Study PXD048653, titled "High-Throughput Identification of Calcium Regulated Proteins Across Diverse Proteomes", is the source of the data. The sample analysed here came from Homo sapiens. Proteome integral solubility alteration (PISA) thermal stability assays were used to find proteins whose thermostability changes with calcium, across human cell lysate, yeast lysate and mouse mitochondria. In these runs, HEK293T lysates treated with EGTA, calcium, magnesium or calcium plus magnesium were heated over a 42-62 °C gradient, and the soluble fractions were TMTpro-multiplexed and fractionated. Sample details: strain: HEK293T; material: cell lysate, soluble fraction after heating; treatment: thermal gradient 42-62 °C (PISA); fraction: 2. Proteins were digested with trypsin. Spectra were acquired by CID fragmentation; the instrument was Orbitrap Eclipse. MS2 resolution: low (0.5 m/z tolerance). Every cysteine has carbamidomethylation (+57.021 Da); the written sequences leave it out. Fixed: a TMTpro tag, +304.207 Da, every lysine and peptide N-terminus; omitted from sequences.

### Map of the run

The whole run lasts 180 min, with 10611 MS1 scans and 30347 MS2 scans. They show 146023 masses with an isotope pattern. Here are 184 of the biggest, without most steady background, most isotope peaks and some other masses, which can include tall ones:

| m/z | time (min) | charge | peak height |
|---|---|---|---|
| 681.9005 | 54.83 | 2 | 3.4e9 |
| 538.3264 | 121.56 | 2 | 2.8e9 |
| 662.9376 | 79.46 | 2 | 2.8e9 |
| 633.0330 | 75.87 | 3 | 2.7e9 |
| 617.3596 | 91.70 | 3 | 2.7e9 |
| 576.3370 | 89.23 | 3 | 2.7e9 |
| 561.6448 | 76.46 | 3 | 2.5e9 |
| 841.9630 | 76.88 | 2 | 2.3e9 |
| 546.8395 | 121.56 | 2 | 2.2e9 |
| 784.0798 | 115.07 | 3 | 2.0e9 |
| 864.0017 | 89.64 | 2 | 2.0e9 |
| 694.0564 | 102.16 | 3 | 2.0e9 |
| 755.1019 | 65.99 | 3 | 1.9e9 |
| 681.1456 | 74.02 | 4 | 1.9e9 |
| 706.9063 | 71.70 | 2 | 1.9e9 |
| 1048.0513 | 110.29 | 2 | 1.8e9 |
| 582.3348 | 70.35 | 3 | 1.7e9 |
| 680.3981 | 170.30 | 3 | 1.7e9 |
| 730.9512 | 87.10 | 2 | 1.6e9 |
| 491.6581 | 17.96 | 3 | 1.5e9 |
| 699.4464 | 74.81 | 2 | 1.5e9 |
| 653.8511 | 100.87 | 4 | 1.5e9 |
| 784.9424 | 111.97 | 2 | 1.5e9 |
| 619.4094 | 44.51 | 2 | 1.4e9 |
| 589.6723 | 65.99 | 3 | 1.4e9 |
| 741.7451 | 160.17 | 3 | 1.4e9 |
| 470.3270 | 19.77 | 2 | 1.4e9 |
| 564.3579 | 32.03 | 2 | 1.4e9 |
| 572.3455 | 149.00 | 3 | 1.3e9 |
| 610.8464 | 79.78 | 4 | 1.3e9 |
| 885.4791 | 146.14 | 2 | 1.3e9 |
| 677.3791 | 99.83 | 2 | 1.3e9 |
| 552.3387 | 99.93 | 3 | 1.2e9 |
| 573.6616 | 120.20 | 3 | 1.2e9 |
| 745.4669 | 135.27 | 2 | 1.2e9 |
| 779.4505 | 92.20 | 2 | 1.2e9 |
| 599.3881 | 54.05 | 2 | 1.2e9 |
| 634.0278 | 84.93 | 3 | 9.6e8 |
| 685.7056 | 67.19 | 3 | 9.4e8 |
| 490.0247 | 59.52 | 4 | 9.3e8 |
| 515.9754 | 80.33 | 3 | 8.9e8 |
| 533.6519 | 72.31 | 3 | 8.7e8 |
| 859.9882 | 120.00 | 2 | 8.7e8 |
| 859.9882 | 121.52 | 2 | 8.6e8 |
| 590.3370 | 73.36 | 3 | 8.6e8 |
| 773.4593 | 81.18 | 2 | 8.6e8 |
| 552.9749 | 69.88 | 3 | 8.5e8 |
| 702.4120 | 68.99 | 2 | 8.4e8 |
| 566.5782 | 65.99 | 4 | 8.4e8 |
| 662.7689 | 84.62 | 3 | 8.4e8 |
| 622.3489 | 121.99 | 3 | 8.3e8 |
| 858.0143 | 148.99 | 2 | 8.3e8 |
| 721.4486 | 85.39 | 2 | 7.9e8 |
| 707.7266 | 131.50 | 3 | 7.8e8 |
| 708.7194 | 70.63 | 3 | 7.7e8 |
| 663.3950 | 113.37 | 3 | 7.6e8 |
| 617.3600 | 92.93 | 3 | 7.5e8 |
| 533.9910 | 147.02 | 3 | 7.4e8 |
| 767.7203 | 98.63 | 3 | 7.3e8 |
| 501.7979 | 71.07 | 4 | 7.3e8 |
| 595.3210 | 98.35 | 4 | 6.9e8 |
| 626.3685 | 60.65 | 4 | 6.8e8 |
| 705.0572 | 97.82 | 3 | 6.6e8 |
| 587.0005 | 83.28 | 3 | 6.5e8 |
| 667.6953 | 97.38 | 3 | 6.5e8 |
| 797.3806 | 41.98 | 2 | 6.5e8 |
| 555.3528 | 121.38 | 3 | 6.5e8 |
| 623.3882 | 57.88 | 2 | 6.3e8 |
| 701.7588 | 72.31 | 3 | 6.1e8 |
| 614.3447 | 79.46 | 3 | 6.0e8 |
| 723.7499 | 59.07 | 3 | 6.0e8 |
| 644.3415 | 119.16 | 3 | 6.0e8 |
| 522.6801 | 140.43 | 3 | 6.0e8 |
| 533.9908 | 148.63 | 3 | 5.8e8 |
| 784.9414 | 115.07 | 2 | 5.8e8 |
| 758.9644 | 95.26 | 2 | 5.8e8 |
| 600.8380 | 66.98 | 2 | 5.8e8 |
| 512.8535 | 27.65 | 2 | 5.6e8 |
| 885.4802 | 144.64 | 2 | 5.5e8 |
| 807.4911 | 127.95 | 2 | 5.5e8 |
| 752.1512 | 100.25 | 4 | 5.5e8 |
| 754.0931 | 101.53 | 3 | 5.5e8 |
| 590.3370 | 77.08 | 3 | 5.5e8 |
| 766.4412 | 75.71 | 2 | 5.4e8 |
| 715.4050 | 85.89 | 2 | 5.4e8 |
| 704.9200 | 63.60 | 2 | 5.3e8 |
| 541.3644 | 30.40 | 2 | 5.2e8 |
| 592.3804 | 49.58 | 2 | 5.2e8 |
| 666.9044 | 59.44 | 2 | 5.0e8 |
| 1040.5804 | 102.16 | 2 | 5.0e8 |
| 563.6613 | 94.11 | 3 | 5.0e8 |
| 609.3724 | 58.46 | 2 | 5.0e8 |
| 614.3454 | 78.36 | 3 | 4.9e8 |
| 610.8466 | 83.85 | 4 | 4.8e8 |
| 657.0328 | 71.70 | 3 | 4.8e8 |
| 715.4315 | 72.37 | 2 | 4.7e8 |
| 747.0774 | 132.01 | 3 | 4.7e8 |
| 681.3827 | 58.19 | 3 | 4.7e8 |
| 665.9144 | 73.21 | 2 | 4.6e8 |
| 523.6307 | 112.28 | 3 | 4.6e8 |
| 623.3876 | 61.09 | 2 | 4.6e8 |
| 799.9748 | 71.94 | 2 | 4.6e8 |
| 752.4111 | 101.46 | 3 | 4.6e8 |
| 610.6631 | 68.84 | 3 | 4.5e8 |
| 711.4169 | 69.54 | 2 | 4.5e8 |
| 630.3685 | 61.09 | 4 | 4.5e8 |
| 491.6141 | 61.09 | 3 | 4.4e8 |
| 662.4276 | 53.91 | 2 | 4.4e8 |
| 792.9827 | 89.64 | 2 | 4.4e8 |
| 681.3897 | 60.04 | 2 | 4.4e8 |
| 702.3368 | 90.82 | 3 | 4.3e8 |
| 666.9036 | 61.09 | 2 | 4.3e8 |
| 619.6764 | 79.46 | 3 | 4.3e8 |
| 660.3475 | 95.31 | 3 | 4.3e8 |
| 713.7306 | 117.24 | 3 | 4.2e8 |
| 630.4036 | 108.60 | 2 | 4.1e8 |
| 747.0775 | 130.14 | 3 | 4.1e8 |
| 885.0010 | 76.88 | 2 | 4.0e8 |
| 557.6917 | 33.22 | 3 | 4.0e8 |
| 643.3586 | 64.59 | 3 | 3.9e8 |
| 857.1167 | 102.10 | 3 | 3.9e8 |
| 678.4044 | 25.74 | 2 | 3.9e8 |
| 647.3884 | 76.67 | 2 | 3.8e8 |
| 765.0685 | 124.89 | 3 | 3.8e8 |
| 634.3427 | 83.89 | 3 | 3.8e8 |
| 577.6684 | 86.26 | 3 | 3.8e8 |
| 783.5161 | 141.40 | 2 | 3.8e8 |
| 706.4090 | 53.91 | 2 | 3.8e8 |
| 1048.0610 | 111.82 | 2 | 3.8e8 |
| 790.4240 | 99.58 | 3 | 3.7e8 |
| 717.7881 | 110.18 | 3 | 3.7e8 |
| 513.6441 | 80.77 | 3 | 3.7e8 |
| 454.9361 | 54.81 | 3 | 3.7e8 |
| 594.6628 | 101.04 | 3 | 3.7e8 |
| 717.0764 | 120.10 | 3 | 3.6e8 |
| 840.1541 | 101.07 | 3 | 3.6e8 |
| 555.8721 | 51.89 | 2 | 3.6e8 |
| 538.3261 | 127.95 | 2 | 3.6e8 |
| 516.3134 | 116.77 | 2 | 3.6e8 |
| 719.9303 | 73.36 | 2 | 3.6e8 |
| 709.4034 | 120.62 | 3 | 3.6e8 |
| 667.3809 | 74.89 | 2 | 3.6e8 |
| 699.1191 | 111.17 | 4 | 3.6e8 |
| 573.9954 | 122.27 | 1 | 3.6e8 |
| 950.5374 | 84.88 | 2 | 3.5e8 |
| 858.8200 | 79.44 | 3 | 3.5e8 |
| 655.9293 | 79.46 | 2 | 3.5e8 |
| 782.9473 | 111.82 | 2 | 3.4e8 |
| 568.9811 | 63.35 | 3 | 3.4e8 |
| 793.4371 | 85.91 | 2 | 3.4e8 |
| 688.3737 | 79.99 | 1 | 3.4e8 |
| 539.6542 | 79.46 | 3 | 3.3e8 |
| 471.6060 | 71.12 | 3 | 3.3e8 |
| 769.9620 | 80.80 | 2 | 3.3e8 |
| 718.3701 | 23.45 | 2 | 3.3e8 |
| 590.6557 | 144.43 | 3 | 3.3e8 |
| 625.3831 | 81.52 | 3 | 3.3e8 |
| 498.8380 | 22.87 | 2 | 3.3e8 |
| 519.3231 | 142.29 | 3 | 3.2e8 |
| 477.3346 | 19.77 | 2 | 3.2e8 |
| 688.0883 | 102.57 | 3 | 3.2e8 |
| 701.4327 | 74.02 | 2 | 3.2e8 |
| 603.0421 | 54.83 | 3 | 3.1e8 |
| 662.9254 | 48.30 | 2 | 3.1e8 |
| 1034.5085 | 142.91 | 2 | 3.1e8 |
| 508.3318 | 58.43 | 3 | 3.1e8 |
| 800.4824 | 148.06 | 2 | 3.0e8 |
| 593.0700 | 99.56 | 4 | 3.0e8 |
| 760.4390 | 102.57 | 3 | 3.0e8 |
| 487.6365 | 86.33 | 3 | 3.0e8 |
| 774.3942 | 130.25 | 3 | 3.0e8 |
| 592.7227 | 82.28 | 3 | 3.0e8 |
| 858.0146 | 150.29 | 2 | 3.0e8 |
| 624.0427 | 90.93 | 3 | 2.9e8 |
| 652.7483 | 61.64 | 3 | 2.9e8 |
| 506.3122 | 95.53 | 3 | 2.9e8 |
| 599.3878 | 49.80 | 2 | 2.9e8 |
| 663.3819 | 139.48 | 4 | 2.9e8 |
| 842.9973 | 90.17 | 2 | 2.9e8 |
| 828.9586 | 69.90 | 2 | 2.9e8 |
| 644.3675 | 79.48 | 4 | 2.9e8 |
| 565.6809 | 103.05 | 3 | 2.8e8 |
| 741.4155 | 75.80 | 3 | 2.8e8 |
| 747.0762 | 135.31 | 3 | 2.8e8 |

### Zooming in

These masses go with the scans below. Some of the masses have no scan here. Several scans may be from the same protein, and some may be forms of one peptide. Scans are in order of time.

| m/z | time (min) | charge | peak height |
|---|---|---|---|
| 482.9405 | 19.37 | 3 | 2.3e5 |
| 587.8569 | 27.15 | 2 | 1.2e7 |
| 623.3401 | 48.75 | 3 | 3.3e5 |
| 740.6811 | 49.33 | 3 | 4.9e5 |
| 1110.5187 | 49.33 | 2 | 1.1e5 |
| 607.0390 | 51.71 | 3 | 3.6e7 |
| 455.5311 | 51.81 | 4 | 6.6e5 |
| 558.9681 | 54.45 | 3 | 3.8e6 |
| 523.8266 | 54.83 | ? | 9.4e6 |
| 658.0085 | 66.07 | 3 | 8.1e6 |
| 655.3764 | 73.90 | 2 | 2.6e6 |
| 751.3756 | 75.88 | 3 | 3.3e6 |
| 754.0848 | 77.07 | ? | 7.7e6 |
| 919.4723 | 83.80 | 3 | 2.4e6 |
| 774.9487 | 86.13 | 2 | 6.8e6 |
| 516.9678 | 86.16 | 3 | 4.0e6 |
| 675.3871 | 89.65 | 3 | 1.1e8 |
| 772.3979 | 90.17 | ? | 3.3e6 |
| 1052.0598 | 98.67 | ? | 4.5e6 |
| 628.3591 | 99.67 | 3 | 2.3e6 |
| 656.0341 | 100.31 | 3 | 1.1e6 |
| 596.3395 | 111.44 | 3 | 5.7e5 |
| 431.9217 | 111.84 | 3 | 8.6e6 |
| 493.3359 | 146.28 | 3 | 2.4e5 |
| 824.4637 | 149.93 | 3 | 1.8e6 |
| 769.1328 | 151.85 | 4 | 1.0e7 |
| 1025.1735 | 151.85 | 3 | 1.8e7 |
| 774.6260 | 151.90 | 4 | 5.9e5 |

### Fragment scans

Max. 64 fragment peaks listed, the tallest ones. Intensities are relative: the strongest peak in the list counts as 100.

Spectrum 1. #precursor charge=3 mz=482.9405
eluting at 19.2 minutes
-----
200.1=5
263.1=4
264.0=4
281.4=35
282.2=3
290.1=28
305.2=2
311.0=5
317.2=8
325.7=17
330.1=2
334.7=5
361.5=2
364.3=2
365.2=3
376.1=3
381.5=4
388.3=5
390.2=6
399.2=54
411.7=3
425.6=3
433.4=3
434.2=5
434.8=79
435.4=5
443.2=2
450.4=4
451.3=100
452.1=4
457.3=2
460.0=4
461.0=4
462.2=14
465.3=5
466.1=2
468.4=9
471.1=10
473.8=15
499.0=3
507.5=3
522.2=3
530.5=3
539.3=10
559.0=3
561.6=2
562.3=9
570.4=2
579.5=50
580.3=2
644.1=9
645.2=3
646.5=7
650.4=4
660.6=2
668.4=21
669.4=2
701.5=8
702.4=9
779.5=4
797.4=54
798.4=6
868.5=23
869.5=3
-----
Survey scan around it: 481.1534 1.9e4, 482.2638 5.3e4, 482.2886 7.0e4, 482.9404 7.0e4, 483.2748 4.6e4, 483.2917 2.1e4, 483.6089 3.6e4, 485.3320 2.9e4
Ions assigned: y1 +K 451.3, y2 +Q 579.5, b2 +AY 539.3, b3 +E 668.4, b4 +E 797.4, b4 2+ 399.2, b5 +A 868.5, b5 2+ 434.8, y1-H2O 433.4, y2-NH3 562.3, y3 2+ or b3-H2O 2+ 325.7, y2 isotope 580.3, b3 isotope 669.4, b4 isotope 798.4, b5 isotope 869.5
Possible peptides:
1. AYEEAQK (confidence 99%)
From: Pre-mRNA-splicing factor ATP-dependent RNA helicase DHX16 (DHX16, O60231)

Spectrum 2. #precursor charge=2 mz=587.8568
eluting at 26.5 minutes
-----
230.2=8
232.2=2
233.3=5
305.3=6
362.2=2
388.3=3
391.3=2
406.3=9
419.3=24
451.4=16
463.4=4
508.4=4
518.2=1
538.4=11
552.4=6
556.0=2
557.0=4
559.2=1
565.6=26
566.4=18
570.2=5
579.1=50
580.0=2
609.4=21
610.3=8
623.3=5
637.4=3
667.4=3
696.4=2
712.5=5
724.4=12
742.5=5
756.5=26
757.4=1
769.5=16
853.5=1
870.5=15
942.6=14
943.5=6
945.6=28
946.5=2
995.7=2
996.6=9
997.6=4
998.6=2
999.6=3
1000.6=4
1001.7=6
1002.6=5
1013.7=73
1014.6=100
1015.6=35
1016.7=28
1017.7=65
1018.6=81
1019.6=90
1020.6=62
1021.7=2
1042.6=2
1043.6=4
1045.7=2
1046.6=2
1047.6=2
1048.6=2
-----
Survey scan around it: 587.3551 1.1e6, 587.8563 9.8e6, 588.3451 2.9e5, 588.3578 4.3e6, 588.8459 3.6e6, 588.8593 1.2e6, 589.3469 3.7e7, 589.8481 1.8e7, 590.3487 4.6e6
Ions assigned: y2 +GR 232.2, y3 +R 388.3, y6 +PQR 769.5, b1 +T 406.3, b6 1000.6, precursor-H2O 2+ 579.1
Possible peptides:
1. TPQRRGR (confidence 50%)
2. TGRAPRGR (confidence 10%)

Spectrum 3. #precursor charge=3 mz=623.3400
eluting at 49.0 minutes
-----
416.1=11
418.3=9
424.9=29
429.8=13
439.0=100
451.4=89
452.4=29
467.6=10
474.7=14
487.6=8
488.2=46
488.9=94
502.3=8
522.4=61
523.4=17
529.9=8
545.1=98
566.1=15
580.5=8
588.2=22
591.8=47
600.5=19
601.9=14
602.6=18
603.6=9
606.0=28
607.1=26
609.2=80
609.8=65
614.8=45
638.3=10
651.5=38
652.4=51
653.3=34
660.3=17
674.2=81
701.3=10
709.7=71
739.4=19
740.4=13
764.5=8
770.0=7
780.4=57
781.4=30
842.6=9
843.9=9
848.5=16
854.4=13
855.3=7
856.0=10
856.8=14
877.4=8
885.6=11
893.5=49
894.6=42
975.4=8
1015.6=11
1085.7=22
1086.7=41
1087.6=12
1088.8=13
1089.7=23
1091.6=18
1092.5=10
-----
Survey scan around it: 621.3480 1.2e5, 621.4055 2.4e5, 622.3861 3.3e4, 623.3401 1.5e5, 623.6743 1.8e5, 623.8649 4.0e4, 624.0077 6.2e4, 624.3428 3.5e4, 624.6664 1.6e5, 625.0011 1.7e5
Ions assigned: y1 +K 451.4, y2 +A 522.4, y3 +E 651.5, y4 +E 780.4, y5 +L 893.5, b3 +MTD 652.4, b4 +S 739.4, b5 2+ +H 439.0, b6 2+ +V 488.2, b7 2+ +L 545.1, b8 2+ +E 609.8, b9 2+ +E 674.2, b10 2+ +A 709.7, b5-H2O 2+ 429.8, y1 isotope 452.4, y2 isotope 523.4, y4 isotope 781.4
Possible peptides:
1. MTDSHVLEEAK (confidence 99%)
From: Histone acetyltransferase KAT2B (KAT2B, Q92831)

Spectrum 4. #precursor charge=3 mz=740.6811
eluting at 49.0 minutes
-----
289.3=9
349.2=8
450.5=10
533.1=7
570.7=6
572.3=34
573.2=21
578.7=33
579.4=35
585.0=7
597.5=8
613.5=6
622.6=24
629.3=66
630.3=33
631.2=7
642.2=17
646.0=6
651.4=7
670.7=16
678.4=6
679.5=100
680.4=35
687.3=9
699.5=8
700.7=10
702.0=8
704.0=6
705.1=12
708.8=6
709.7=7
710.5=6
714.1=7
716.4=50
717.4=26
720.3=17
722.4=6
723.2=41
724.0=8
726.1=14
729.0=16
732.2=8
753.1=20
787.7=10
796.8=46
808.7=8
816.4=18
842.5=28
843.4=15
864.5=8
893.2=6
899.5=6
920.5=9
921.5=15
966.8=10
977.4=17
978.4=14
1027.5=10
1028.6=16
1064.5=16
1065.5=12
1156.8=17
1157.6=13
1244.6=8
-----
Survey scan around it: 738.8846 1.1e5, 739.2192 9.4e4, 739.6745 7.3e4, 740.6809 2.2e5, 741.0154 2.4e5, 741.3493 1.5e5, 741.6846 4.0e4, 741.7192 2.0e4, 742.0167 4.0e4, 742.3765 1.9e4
Ions assigned: y2 +NR 289.3, y5 +PGE 572.3, y6 +G 629.3, y7 +S 716.4, y9 +GF 920.5, y10 +G 977.4, y11 +S 1064.5, y11 2+ 533.1, y12 2+ +E 597.5, b5 842.5, b6 +G 899.5, b7 +Q 1027.5, b9 2+ +ES 622.6, b11 2+ +GG 679.5, b12 2+ +F 753.1, b13 2+ +S 796.8, b17 2+ 966.8, b9-H2O 2+ 613.5, b15-H2O 2+ 864.5, b16-H2O 2+ 893.2, y6 isotope 630.3, y7 isotope 717.4, b5 isotope 843.4, y11 isotope 1065.5
Possible peptides:
1. SMGVYGQESGGFSGPGENR (confidence 99%)
From: RNA-binding protein EWS (EWSR1, Q01844)

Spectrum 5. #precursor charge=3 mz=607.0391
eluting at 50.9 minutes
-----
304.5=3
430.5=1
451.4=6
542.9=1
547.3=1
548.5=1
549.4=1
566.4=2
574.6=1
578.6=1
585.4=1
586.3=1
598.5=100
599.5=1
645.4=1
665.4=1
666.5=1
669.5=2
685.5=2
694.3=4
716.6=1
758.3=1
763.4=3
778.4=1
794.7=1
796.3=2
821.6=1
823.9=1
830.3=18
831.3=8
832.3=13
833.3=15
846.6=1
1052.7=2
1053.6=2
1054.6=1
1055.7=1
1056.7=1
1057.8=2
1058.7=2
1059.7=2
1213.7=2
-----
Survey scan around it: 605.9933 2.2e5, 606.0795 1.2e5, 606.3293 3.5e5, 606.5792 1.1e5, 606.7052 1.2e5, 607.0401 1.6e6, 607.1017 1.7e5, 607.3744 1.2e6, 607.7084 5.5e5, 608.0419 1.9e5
Ions assigned: y1 +K 451.4, y2 2+ +R 304.5, y10 2+ 694.3
Possible peptides:
1. GALVAINPGDRK (confidence 90%)
From: Thiopurine S-methyltransferase (TPMT, P51580)

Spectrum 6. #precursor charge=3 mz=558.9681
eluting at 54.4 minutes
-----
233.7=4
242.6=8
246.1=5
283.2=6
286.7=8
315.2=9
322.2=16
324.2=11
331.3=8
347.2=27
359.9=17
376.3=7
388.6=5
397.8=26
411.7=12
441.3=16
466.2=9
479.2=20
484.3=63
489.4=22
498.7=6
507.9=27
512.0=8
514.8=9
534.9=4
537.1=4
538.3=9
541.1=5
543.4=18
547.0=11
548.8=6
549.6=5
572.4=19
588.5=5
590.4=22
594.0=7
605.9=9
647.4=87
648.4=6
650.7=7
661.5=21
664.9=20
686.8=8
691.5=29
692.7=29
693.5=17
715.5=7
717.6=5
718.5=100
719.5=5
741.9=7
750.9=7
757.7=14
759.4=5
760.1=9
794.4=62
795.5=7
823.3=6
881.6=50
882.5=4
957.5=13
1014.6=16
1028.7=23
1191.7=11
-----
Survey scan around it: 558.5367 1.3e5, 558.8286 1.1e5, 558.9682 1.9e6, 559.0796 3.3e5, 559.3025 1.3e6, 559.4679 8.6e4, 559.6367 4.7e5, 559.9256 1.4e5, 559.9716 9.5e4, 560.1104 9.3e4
Ions assigned: y2 +AR 246.1, y3 +T 347.2, y4 +H 484.3, y4 2+ 242.6, y5 +Y 647.4, y5 2+ 324.2, y6 +F 794.4, y6 2+ 397.8, y7 +Y 957.5, y7 2+ 479.2, y8 +G 1014.6, y8 2+ 507.9, y9 2+ +A 543.4, y10 2+ +T 594.0, b1 +A 376.3, b2 +I 489.4, b3 +T 590.4, b4 +A 661.5, b4 2+ 331.3, b5 +G 718.5, b5 2+ 359.9, b6 +Y 881.6, b6 2+ 441.3, b7 +F 1028.7, b7 2+ 514.8, b8 +Y 1191.7, b9 2+ +H 664.9, b10 2+ +T 715.5, b11 2+ +A 750.9, y4-H2O 466.2, b3-H2O 572.4, b11-H2O 2+ 741.9, y5 isotope 648.4, b5 isotope 719.5, y6 isotope 795.5, b6 isotope 882.5
Possible peptides:
1. AITAGYFYHTAR (confidence 99%)
From: Pre-mRNA-splicing factor ATP-dependent RNA helicase DHX16 (DHX16, O60231)

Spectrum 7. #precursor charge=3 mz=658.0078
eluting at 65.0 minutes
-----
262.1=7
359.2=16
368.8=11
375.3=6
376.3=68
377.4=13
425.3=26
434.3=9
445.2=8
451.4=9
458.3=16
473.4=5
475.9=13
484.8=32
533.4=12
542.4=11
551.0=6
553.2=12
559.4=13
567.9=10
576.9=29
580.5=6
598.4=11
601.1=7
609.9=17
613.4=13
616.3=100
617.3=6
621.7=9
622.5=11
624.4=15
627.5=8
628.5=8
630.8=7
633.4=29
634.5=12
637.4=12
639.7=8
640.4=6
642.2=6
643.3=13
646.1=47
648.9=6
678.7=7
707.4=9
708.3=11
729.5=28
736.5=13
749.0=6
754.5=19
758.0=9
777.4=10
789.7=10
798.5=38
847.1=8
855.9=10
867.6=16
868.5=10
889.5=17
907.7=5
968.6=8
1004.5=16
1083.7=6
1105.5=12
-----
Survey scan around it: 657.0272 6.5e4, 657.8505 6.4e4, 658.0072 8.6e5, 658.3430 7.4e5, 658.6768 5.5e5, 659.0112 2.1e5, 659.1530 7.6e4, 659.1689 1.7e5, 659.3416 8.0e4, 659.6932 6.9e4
Ions assigned: no assignments
Possible peptides: no reliable match

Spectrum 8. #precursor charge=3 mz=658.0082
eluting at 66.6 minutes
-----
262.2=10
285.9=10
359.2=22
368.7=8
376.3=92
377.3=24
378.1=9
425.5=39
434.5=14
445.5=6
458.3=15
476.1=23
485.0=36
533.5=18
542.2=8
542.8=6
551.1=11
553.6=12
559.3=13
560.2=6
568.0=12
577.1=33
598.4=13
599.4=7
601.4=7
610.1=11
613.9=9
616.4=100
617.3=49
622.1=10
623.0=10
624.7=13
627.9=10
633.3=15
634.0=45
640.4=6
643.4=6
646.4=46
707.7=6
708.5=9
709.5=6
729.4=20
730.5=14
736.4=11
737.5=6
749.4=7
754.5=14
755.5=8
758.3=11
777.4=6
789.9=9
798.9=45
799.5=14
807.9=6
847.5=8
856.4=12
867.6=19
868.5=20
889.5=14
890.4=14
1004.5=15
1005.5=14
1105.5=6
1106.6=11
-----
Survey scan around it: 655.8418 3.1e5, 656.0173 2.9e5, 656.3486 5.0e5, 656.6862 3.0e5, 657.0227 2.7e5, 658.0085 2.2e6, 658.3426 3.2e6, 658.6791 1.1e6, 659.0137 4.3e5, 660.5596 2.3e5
Ions assigned: no assignments
Possible peptides: unknown

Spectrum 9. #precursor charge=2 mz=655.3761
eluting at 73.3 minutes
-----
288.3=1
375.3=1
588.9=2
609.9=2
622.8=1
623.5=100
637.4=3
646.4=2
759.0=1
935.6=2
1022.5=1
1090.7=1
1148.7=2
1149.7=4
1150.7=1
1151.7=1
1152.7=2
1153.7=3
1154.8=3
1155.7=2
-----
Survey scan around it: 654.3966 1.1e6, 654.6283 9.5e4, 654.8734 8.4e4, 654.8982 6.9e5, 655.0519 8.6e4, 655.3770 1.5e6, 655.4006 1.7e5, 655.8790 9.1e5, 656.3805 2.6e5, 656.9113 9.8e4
Ions assigned: y2 +LR 288.3, y3 +S 375.3, b6 935.6, b7 +S 1022.5
Possible peptides:
1. AM[Oxidation]AVLESLR (confidence 90%)
From: Glutamine--tRNA ligase (QARS1, P47897)

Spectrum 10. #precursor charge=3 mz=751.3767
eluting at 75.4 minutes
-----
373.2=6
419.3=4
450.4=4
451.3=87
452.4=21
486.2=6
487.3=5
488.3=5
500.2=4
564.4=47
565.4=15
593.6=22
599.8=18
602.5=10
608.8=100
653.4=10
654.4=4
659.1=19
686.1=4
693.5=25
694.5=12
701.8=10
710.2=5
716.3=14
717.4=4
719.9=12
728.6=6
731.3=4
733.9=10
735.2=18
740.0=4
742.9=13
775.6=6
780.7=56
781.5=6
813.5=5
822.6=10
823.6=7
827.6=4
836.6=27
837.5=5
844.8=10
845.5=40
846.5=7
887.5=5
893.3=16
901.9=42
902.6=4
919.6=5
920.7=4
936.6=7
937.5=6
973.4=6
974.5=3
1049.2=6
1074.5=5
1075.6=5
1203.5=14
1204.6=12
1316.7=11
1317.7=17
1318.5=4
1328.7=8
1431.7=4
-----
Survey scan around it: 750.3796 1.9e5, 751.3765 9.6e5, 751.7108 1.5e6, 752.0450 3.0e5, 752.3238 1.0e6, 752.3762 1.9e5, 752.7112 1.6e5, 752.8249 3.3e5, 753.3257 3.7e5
Ions assigned: y1 +K 451.3, y2 +I 564.4, y3 +E 693.5, y4 +E 822.6, y5 +N 936.6, b1 +N 419.3, b3 +SF 653.4, b4 +C 813.5, b5 +C 973.4, b6 +T 1074.5, b7 +E 1203.5, b7 2+ 602.5, b8 +L 1316.7, b8 2+ 659.1, b9 2+ +N 716.3, b10 2+ +E 780.7, b11 2+ +E 844.8, b12 2+ +I 901.9, y5-NH3 919.6, b2-H2O 488.3, b7-H2O 2+ 593.6, y1 isotope 452.4, y2 isotope 565.4, b3 isotope 654.4, y3 isotope 694.5, y4 isotope 823.6, b5 isotope 974.5, b7 isotope 1204.6
Possible peptides:
1. NSFCCTELNEEIK (confidence 99%)
From: Histone-lysine N-methyltransferase SETD2 (SETD2, Q9BYW2)

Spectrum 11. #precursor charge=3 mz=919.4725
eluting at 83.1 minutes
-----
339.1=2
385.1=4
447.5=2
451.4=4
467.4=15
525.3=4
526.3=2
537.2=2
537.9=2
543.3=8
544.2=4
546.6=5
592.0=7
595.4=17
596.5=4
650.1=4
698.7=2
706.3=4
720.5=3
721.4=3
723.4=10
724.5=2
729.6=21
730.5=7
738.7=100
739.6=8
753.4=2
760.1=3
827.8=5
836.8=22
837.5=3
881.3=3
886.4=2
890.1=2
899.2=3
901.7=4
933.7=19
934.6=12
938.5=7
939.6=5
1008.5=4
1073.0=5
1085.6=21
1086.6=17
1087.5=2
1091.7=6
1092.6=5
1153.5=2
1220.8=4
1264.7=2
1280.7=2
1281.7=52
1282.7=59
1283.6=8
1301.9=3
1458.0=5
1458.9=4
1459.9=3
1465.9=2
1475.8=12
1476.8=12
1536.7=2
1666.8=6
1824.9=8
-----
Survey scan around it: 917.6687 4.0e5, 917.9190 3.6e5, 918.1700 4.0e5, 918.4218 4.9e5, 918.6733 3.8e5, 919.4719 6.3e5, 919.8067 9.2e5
Ions assigned: y1 +K 451.4, y3 +GS 595.4, y4 +Q 723.4, y6 +PI 933.7, y6 2+ 467.4, y8 +GT 1091.7, y8 2+ 546.6, y9 +E 1220.8, y12 +PSA 1475.8, y12 2+ 738.7, y14 2+ +PV 836.8, b6 938.5, b7 +F 1085.6, b7 2+ 543.3, b9 +PV 1281.7, b11 +PS 1465.9, b12 +A 1536.7, y12-H2O 2+ 729.6, b12-H2O 2+ 760.1, b17-H2O 2+ 1008.5, y3 isotope 596.5, y6 isotope 934.6, b7 isotope 1086.6, y8 isotope 1092.6, y12 isotope 1476.8
Possible peptides:
1. AAECSDFPVPSAEGTPIQGSK (confidence 99%)
From: Isoform 2 of Dystonin (DST, Q03001-8)

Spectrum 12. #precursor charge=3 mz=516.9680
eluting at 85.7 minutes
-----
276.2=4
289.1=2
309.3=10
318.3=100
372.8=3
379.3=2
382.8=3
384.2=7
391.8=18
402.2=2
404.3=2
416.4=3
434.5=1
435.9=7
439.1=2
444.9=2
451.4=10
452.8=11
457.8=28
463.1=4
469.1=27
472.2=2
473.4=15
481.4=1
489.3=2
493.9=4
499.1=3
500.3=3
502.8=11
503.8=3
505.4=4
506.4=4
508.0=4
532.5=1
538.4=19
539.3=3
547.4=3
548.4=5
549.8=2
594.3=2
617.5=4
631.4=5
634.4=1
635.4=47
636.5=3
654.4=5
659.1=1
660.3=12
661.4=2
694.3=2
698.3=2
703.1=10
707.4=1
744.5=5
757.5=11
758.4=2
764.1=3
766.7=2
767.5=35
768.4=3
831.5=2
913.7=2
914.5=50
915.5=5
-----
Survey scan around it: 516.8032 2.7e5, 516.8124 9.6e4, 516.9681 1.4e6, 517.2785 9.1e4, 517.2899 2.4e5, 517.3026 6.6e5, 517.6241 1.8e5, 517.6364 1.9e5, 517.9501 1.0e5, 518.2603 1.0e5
Ions assigned: y1 +K 451.4, y2 +S 538.4, y3 +P 635.4, y3 2+ 318.3, y4 2+ +F 391.8, b3 +YAD 654.4, b4 +I 767.5, b4 2+ 384.2, b5 +F 914.5, b5 2+ 457.8, y3-H2O 617.5, y3 isotope 636.5, b4 isotope 768.4, b5 isotope 915.5
Possible peptides:
1. YADIFPSK (confidence 99%)
From: Protein capicua homolog (CIC, Q96RK0)

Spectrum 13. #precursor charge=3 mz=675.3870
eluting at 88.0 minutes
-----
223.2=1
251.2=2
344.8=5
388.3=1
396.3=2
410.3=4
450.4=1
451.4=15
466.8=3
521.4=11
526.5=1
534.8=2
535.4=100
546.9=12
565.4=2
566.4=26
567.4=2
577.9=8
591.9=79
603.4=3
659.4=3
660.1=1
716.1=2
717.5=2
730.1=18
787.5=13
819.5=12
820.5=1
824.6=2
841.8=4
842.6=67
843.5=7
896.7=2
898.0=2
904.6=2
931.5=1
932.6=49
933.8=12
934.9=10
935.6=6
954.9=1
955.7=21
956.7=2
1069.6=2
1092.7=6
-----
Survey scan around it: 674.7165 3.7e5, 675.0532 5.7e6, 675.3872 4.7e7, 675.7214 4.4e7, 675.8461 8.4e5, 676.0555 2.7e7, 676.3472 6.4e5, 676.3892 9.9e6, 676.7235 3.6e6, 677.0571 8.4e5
Ions assigned: y1 +K 451.4, y2 +D 566.4, y4 +YL 842.6, y5 +I 955.7, y6 +H 1092.7, y6 2+ 546.9, y7 2+ +I 603.4, y9 2+ +PM 717.5, y10 3+ +Q 521.4, b4 2+ 344.8, b5 +M 819.5, b5 2+ 410.3, b6 +I 932.6, b6 2+ 466.8, b7 +H 1069.6, b7 2+ 535.4, b8 2+ +I 591.9, b10 2+ +YL 730.1, b11 2+ +D 787.5, y2 isotope 567.4, b5 isotope 820.5, y4 isotope 843.5, b6 isotope 933.8, y5 isotope 956.7
Possible peptides:
1. TGQPMIHIYLDK (confidence 99%)
From: RNA-binding protein EWS (EWSR1, Q01844)

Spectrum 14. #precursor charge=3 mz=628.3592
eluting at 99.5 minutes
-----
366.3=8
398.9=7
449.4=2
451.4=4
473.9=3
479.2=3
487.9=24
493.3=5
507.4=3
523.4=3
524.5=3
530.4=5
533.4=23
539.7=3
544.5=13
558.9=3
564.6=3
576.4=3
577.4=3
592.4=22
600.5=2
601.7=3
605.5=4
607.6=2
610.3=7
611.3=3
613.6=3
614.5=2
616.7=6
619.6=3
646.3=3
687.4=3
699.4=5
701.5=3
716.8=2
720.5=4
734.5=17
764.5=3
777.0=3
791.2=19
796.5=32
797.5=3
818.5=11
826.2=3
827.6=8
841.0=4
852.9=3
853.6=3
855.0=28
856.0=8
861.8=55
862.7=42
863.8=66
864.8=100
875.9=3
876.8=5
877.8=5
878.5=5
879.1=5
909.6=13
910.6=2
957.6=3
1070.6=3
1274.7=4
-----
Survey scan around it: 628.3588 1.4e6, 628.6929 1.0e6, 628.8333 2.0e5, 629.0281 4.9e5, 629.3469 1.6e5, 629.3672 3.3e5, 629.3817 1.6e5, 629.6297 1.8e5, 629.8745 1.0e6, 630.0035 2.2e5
Ions assigned: y5 699.4, y6 +P 796.5, y7 +L 909.6, y8 2+ +R 533.4, y10 2+ +PE 646.3, b2 +GM 493.3, b3 +V 592.4, b5 +PE 818.5, b6 2+ +R 487.9, b7 2+ +L 544.5, b10 2+ +PPW 734.5, b11 2+ +L 791.2, b12 2+ +Q 855.0, y10-NH3 1274.7, b6-NH3 957.6, y6 isotope 797.5, y7 isotope 910.6
Possible peptides:
1. GMVPERLPPWLQR (confidence 99%)
From: Probable RNA/DNA demethylase ALKBH6 (ALKBH6, Q3KRA9)

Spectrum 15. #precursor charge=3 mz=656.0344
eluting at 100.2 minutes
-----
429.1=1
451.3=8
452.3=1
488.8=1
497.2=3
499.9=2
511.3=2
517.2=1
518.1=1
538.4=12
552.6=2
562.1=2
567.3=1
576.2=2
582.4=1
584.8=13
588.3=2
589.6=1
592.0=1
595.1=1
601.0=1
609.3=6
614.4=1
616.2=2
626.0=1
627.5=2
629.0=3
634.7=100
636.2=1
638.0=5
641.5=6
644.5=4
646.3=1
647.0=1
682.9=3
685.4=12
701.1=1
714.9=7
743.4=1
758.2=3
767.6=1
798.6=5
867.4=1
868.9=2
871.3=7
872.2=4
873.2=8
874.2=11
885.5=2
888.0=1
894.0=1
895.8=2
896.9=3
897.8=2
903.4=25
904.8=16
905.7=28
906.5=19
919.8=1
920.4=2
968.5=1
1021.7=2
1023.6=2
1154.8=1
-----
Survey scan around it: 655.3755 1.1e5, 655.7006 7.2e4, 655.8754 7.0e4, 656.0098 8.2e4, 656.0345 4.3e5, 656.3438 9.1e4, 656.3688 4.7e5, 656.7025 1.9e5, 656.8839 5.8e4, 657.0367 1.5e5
Ions assigned: y1 +K 451.3, y2 +S 538.4, y3 +F 685.4, y4 +I 798.6, b6 2+ 511.3, b7 2+ +M[Oxidation] 584.8, b8 2+ +I 641.5, b9 2+ +F 714.9, y1 isotope 452.3
Possible peptides:
1. RPMNAFM[Oxidation]IFSK (confidence 95%)
From: Protein capicua homolog (CIC, Q96RK0)

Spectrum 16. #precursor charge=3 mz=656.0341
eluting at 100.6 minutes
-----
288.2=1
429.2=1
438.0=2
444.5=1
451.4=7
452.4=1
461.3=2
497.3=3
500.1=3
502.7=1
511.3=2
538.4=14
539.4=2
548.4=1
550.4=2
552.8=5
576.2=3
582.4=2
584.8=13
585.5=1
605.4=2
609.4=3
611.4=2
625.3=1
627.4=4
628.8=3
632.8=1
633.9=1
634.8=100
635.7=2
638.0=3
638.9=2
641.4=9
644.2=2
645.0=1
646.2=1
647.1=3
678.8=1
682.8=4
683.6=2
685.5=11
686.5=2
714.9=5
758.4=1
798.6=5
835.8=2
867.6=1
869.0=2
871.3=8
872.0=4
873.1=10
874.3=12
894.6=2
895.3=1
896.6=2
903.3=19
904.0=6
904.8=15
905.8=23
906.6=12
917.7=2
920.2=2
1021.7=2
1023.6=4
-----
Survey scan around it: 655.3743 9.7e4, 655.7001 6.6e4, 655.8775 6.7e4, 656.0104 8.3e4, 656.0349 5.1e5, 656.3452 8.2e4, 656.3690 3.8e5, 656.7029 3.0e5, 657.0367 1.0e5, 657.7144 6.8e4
The same precursor as scan 15 and at about the same time. The peaks in common include that scan's b7 2+, b8 2+, b9 2+, y1, y2, y3 and y4.
Ions assigned: y1 +K 451.4, y2 +S 538.4, y3 +F 685.5, y4 +I 798.6, b7 2+ 584.8, b8 2+ +I 641.4, b9 2+ +F 714.9, y1 isotope 452.4, y2 isotope 539.4, y3 isotope 686.5
Possible peptides:
1. RPMNAFM[Oxidation]IFSK (confidence 98%)
From: Protein capicua homolog (CIC, Q96RK0)

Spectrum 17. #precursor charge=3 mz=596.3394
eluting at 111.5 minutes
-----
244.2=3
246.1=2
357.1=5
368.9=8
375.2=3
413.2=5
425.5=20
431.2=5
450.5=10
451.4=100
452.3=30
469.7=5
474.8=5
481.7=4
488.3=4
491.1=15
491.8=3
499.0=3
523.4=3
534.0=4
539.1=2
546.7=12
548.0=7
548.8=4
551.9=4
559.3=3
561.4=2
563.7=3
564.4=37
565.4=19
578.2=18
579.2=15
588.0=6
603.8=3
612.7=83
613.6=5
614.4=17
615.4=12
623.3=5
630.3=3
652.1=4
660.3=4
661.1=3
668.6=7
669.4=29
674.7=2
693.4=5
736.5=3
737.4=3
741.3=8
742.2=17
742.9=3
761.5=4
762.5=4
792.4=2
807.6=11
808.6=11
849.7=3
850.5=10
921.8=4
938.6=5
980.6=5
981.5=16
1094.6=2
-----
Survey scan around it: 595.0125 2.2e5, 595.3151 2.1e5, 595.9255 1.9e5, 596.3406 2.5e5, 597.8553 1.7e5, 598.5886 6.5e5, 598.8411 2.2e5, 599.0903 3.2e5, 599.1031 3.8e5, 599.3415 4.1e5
Ions assigned: y1 +K 451.4, y2 +L 564.4, y3 +E 693.4, y4 +N 807.6, y5 +M 938.6, b4 736.5, b4 2+ 368.9, b5 +L 849.7, b5 2+ 425.5, b6 +M 980.6, b6 2+ 491.1, b7 +N 1094.6, b7 2+ 548.0, b8 2+ +E 612.7, y1 isotope 452.3
Possible peptides:
1. LGM[Oxidation]NLMNELK (confidence 99%)
From: Tumor protein D53 (TPD52L1, Q16890)

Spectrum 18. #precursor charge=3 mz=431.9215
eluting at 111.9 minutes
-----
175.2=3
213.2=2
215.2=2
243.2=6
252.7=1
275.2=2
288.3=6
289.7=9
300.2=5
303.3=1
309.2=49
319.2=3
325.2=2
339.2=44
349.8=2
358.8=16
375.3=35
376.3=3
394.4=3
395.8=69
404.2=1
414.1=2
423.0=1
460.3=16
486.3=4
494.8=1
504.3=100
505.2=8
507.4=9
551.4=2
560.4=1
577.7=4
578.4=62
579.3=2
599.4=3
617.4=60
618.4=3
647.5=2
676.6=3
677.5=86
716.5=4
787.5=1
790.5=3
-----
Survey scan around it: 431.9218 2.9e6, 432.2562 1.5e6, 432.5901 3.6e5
Ions assigned: y1 +R 175.2, y2 +L 288.3, y3 +S 375.3, y4 +E 504.3, y5 +L 617.4, y5 2+ 309.2, y6 +V 716.5, y6 2+ 358.8, y7 +A 787.5, y7 2+ 394.4, b2 +AM 507.4, b3 +A 578.4, b3 2+ 289.7, b4 +V 677.5, b4 2+ 339.2, b5 +L 790.5, b5 2+ 395.8, y4-H2O 486.3, y5-H2O 599.4, y5-H2O 2+ 300.2, b8-H2O 2+ 551.4, y4 isotope 505.2, b3 isotope 579.3, y5 isotope 618.4
Possible peptides:
1. AMAVLESLR (confidence 99%)
From: Glutamine--tRNA ligase (QARS1, P47897)

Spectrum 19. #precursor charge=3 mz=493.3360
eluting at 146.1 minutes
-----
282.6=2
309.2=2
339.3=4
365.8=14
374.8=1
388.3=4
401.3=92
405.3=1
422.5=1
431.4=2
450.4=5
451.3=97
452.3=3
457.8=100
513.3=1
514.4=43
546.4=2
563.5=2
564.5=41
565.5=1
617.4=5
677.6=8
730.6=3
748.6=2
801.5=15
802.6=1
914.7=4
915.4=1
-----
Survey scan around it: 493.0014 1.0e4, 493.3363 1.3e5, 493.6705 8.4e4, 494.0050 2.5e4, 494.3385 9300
Ions assigned: y1 +K 451.3, y2 +L 564.5, y3 +L 677.6, y3 2+ 339.3, y4 +A 748.6, y5 2+ +L 431.4, b3 +AQI 617.4, b4 +L 730.6, b4 2+ 365.8, b5 +A 801.5, b5 2+ 401.3, b6 +L 914.7, b6 2+ 457.8, b7 2+ +L 514.4, y2-H2O 546.4, y1 isotope 452.3, y2 isotope 565.5, b5 isotope 802.6
Possible peptides:
1. AQILALLK (confidence 99%)
From: 5'-3' DNA helicase ZGRF1 (ZGRF1, Q86YA3)

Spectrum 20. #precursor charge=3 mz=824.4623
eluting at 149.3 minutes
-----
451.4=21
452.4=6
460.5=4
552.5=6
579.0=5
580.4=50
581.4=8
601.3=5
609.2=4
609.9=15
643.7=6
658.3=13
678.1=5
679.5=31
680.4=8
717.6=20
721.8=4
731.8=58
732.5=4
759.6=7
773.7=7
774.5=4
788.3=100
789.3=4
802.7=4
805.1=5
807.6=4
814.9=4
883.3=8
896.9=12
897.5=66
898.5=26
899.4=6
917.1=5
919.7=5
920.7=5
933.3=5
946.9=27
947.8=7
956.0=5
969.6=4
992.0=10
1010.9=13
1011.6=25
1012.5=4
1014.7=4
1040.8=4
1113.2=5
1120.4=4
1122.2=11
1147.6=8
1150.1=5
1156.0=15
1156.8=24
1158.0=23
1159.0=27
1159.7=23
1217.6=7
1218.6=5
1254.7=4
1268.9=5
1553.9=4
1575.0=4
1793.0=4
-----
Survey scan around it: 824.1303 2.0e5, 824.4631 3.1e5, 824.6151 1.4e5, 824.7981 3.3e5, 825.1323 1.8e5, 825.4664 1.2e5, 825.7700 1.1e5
Ions assigned: y1 +K 451.4, y2 +E 580.4, y3 +V 679.5, y5 +AF 897.5, y8 +PFL 1254.7, b5 919.7, b5 2+ 460.5, b7 2+ +PS 552.5, b8 +N 1217.6, b9 2+ +P 658.3, b10 2+ +F 731.8, b11 +L 1575.0, b11 2+ 788.3, b13 +AF 1793.0, b14 2+ +V 946.9, b3-H2O 643.7, b13 2+ or y13-H2O 2+ 896.9, y6 or b15 2+ 1010.9, y1 isotope 452.4, y2 isotope 581.4, y3 isotope 680.4, y5 isotope 898.5, b8 isotope 1218.6
Possible peptides:
1. LSREEPSNPFLAFVEK (confidence 99%)
From: Lysine-specific demethylase 3B (KDM3B, Q7LBC6)

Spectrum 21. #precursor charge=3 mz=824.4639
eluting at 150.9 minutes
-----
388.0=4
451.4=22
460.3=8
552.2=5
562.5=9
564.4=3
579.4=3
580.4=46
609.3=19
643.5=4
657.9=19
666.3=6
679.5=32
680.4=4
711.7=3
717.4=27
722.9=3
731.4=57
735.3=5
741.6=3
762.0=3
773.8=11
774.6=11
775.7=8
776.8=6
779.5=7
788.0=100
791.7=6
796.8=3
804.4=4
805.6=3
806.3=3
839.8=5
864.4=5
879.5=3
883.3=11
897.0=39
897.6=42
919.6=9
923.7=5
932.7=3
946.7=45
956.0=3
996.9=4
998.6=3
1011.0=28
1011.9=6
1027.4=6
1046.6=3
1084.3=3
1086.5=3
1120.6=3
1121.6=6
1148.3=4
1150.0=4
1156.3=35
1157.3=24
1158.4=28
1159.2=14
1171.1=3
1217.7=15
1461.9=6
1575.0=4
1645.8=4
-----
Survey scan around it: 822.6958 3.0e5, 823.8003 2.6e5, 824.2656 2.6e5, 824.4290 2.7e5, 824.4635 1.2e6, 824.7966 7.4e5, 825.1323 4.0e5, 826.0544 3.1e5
The same precursor as scan 20, but 2 min later. Shared peaks include that scan's b10 2+, b11, b11 2+, b14 2+, y1, y2, y3 and y5.
Ions assigned: y1 +K 451.4, y2 +E 580.4, y3 +V 679.5, y5 +AF 897.6, y7 2+ +FL 579.4, b5 919.6, b5 2+ 460.3, b8 +PSN 1217.7, b8 2+ 609.3, b9 2+ +P 657.9, b10 +F 1461.9, b10 2+ 731.4, b11 +L 1575.0, b11 2+ 788.0, b12 +A 1645.8, b13 2+ +F 897.0, b14 2+ +V 946.7, b15 2+ +E 1011.0, y5-H2O 879.5, b3-H2O 643.5, b6-H2O 998.6, y3 isotope 680.4
Possible peptides:
1. LSREEPSNPFLAFVEK (confidence 99%)
From: Lysine-specific demethylase 3B (KDM3B, Q7LBC6)

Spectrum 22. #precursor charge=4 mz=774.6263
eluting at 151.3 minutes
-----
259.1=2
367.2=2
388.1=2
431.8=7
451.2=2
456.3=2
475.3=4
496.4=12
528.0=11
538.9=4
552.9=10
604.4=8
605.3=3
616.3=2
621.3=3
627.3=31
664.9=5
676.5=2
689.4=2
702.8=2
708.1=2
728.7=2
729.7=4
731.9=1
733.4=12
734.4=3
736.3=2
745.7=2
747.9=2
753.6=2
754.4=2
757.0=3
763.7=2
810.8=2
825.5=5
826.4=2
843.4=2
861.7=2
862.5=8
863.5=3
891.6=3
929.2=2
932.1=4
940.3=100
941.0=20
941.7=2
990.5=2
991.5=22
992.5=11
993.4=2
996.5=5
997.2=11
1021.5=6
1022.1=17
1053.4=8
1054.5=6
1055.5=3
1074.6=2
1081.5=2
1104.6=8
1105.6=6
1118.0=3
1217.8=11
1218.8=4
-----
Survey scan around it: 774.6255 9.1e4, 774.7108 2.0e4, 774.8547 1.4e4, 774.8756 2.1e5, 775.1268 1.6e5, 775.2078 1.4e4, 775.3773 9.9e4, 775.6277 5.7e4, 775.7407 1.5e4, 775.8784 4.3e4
Ions assigned: y4 456.3, y5 +C 616.3, y7 +NL 843.4, y9 2+ +PN 528.0, y11 2+ +CD[Cation:Na] 676.5, y15 2+ 891.6, y16 2+ +P 940.3, y16 3+ 627.3, y17 2+ +L 996.5, y18 2+ +I 1053.4, b2 +GI 475.3, b3 +E 604.4, b4 +E 733.4, b5 +E 862.5, b6 +E 991.5, b6 2+ 496.4, b7 +I 1104.6, b7 2+ 552.9, b8 +L 1217.8, b15 2+ 1021.5, y7-H2O 825.5, b3 isotope 605.3, b4 isotope 734.4, y7-H2O isotope 826.4, b5 isotope 863.5, b6 isotope 992.5, b7 isotope 1105.6, b8 isotope 1218.8
Possible peptides:
1. GIEEEEILPGFILCDPNNLCHSGR and a sodium ion in place of a proton (+21.982 Da), position not fixed by the fragments (confidence 90%)
From: Eukaryotic peptide chain release factor GTP-binding subunit ERF3A (GSPT1, P15170)

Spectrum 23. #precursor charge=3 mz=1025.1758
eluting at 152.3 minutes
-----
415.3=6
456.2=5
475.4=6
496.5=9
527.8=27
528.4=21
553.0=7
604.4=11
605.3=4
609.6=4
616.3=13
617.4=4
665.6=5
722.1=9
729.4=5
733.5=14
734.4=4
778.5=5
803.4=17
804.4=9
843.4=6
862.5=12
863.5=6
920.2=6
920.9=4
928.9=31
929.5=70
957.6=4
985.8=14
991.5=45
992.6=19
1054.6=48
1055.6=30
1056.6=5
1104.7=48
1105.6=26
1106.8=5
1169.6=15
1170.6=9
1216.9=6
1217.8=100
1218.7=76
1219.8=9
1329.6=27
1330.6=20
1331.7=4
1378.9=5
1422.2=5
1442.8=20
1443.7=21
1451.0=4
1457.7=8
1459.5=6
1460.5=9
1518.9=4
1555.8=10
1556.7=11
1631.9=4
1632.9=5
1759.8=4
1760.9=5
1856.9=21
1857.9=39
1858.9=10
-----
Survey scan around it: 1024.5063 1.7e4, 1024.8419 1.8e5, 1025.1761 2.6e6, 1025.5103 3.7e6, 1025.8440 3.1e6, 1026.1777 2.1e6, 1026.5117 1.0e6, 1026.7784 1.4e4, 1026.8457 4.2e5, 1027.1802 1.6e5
Relative to scan 22, the neutral mass is about 21.97 Da lighter. The peaks in common include that scan's b6 2+, b7, b7 2+, b8, y4, y5, y7 and y9 2+. Moved by the same mass, divided by the ion's charge: that scan's y11 2+ to 665.6, y16 2+ to 928.9, y17 2+ to 985.8.
Ions assigned: y4 456.2, y5 +C 616.3, y6 +L 729.4, y7 +N 843.4, y8 +N 957.6, y9 +P 1054.6, y9 2+ 527.8, y10 +D 1169.6, y11 +C 1329.6, y11 2+ 665.6, y12 +L 1442.8, y12 2+ 722.1, y13 +I 1555.8, y13 2+ 778.5, y15 +GF 1759.8, y16 +P 1856.9, y16 2+ 928.9, y17 2+ +L 985.8, b2 +GI 475.4, b3 +E 604.4, b4 +E 733.5, b5 +E 862.5, b6 +E 991.5, b6 2+ 496.5, b7 +I 1104.7, b7 2+ 553.0, b8 +L 1217.8, b11 +PGF 1518.9, b12 +I 1631.9, b3 isotope 605.3, y5 isotope 617.4, b4 isotope 734.4, b5 isotope 863.5, b6 isotope 992.6, y9 isotope 1055.6, b7 isotope 1105.6, y10 isotope 1170.6, b8 isotope 1218.7, y11 isotope 1330.6, y12 isotope 1443.7, y13 isotope 1556.7, b12 isotope 1632.9, y15 isotope 1760.9
Possible peptides:
1. GIEEEEILPGFILCDPNNLCHSGR (confidence 99%)
From: Eukaryotic peptide chain release factor GTP-binding subunit ERF3A (GSPT1, P15170)

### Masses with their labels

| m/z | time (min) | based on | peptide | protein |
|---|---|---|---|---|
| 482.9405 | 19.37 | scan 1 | AYEEAQK | DHX16 |
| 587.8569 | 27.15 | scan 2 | TPQRRGR (only a guess) | - |
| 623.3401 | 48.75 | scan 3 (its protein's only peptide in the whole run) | MTDSHVLEEAK | KAT2B (rests on one peptide) |
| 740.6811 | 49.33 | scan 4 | SMGVYGQESGGFSGPGENR | EWSR1 |
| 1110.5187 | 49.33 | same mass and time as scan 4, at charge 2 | SMGVYGQESGGFSGPGENR | EWSR1 |
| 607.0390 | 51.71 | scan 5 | GALVAINPGDRK | TPMT |
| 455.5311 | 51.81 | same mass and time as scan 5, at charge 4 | GALVAINPGDRK | TPMT |
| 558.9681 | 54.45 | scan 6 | AITAGYFYHTAR | DHX16 |
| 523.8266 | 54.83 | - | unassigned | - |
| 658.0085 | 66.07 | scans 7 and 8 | unassigned | - |
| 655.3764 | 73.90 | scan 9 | AM[Oxidation]AVLESLR | QARS1 |
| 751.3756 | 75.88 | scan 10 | NSFCCTELNEEIK | SETD2 |
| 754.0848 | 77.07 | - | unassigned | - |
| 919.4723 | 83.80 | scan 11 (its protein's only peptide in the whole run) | AAECSDFPVPSAEGTPIQGSK | DST (rests on one peptide) |
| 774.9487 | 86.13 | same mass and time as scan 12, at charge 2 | YADIFPSK | CIC |
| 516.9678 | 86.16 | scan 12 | YADIFPSK | CIC |
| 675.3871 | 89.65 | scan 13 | TGQPMIHIYLDK | EWSR1 |
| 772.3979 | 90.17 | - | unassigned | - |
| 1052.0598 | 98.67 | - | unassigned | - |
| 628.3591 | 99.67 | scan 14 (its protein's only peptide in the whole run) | GMVPERLPPWLQR | ALKBH6 (rests on one peptide) |
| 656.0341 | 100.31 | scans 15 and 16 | RPMNAFM[Oxidation]IFSK | CIC |
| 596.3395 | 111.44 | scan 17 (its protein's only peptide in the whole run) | LGM[Oxidation]NLMNELK | TPD52L1 (rests on one peptide) |
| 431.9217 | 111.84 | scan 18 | AMAVLESLR | QARS1 |
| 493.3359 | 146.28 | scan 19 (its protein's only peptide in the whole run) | AQILALLK | ZGRF1 (rests on one peptide) |
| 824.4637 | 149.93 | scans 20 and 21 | LSREEPSNPFLAFVEK | KDM3B |
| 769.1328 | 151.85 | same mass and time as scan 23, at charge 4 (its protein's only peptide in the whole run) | GIEEEEILPGFILCDPNNLCHSGR | GSPT1 (rests on one peptide) |
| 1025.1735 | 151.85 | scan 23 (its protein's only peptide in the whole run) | GIEEEEILPGFILCDPNNLCHSGR | GSPT1 (rests on one peptide) |
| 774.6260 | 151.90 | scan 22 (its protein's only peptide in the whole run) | GIEEEEILPGFILCDPNNLCHSGR with a sodium ion in place of a proton (+21.982 Da); the site is not settled | GSPT1 (rests on one peptide) |

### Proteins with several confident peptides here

- Scans 1 and 6: 2 peptides of Pre-mRNA-splicing factor ATP-dependent RNA helicase DHX16 (DHX16, O60231). These scans cover residues 204-210 and 942-953 of its 1041 residues.
- Scans 4 and 13: 2 peptides of RNA-binding protein EWS (EWSR1, Q01844). These scans cover residues 274-292 and 393-404 of its 656 residues.
- Scans 12, 15 and 16: 2 peptides of Protein capicua homolog (CIC, Q96RK0). These scans cover residues 1111-1121 and 2406-2413 of its 2517 residues.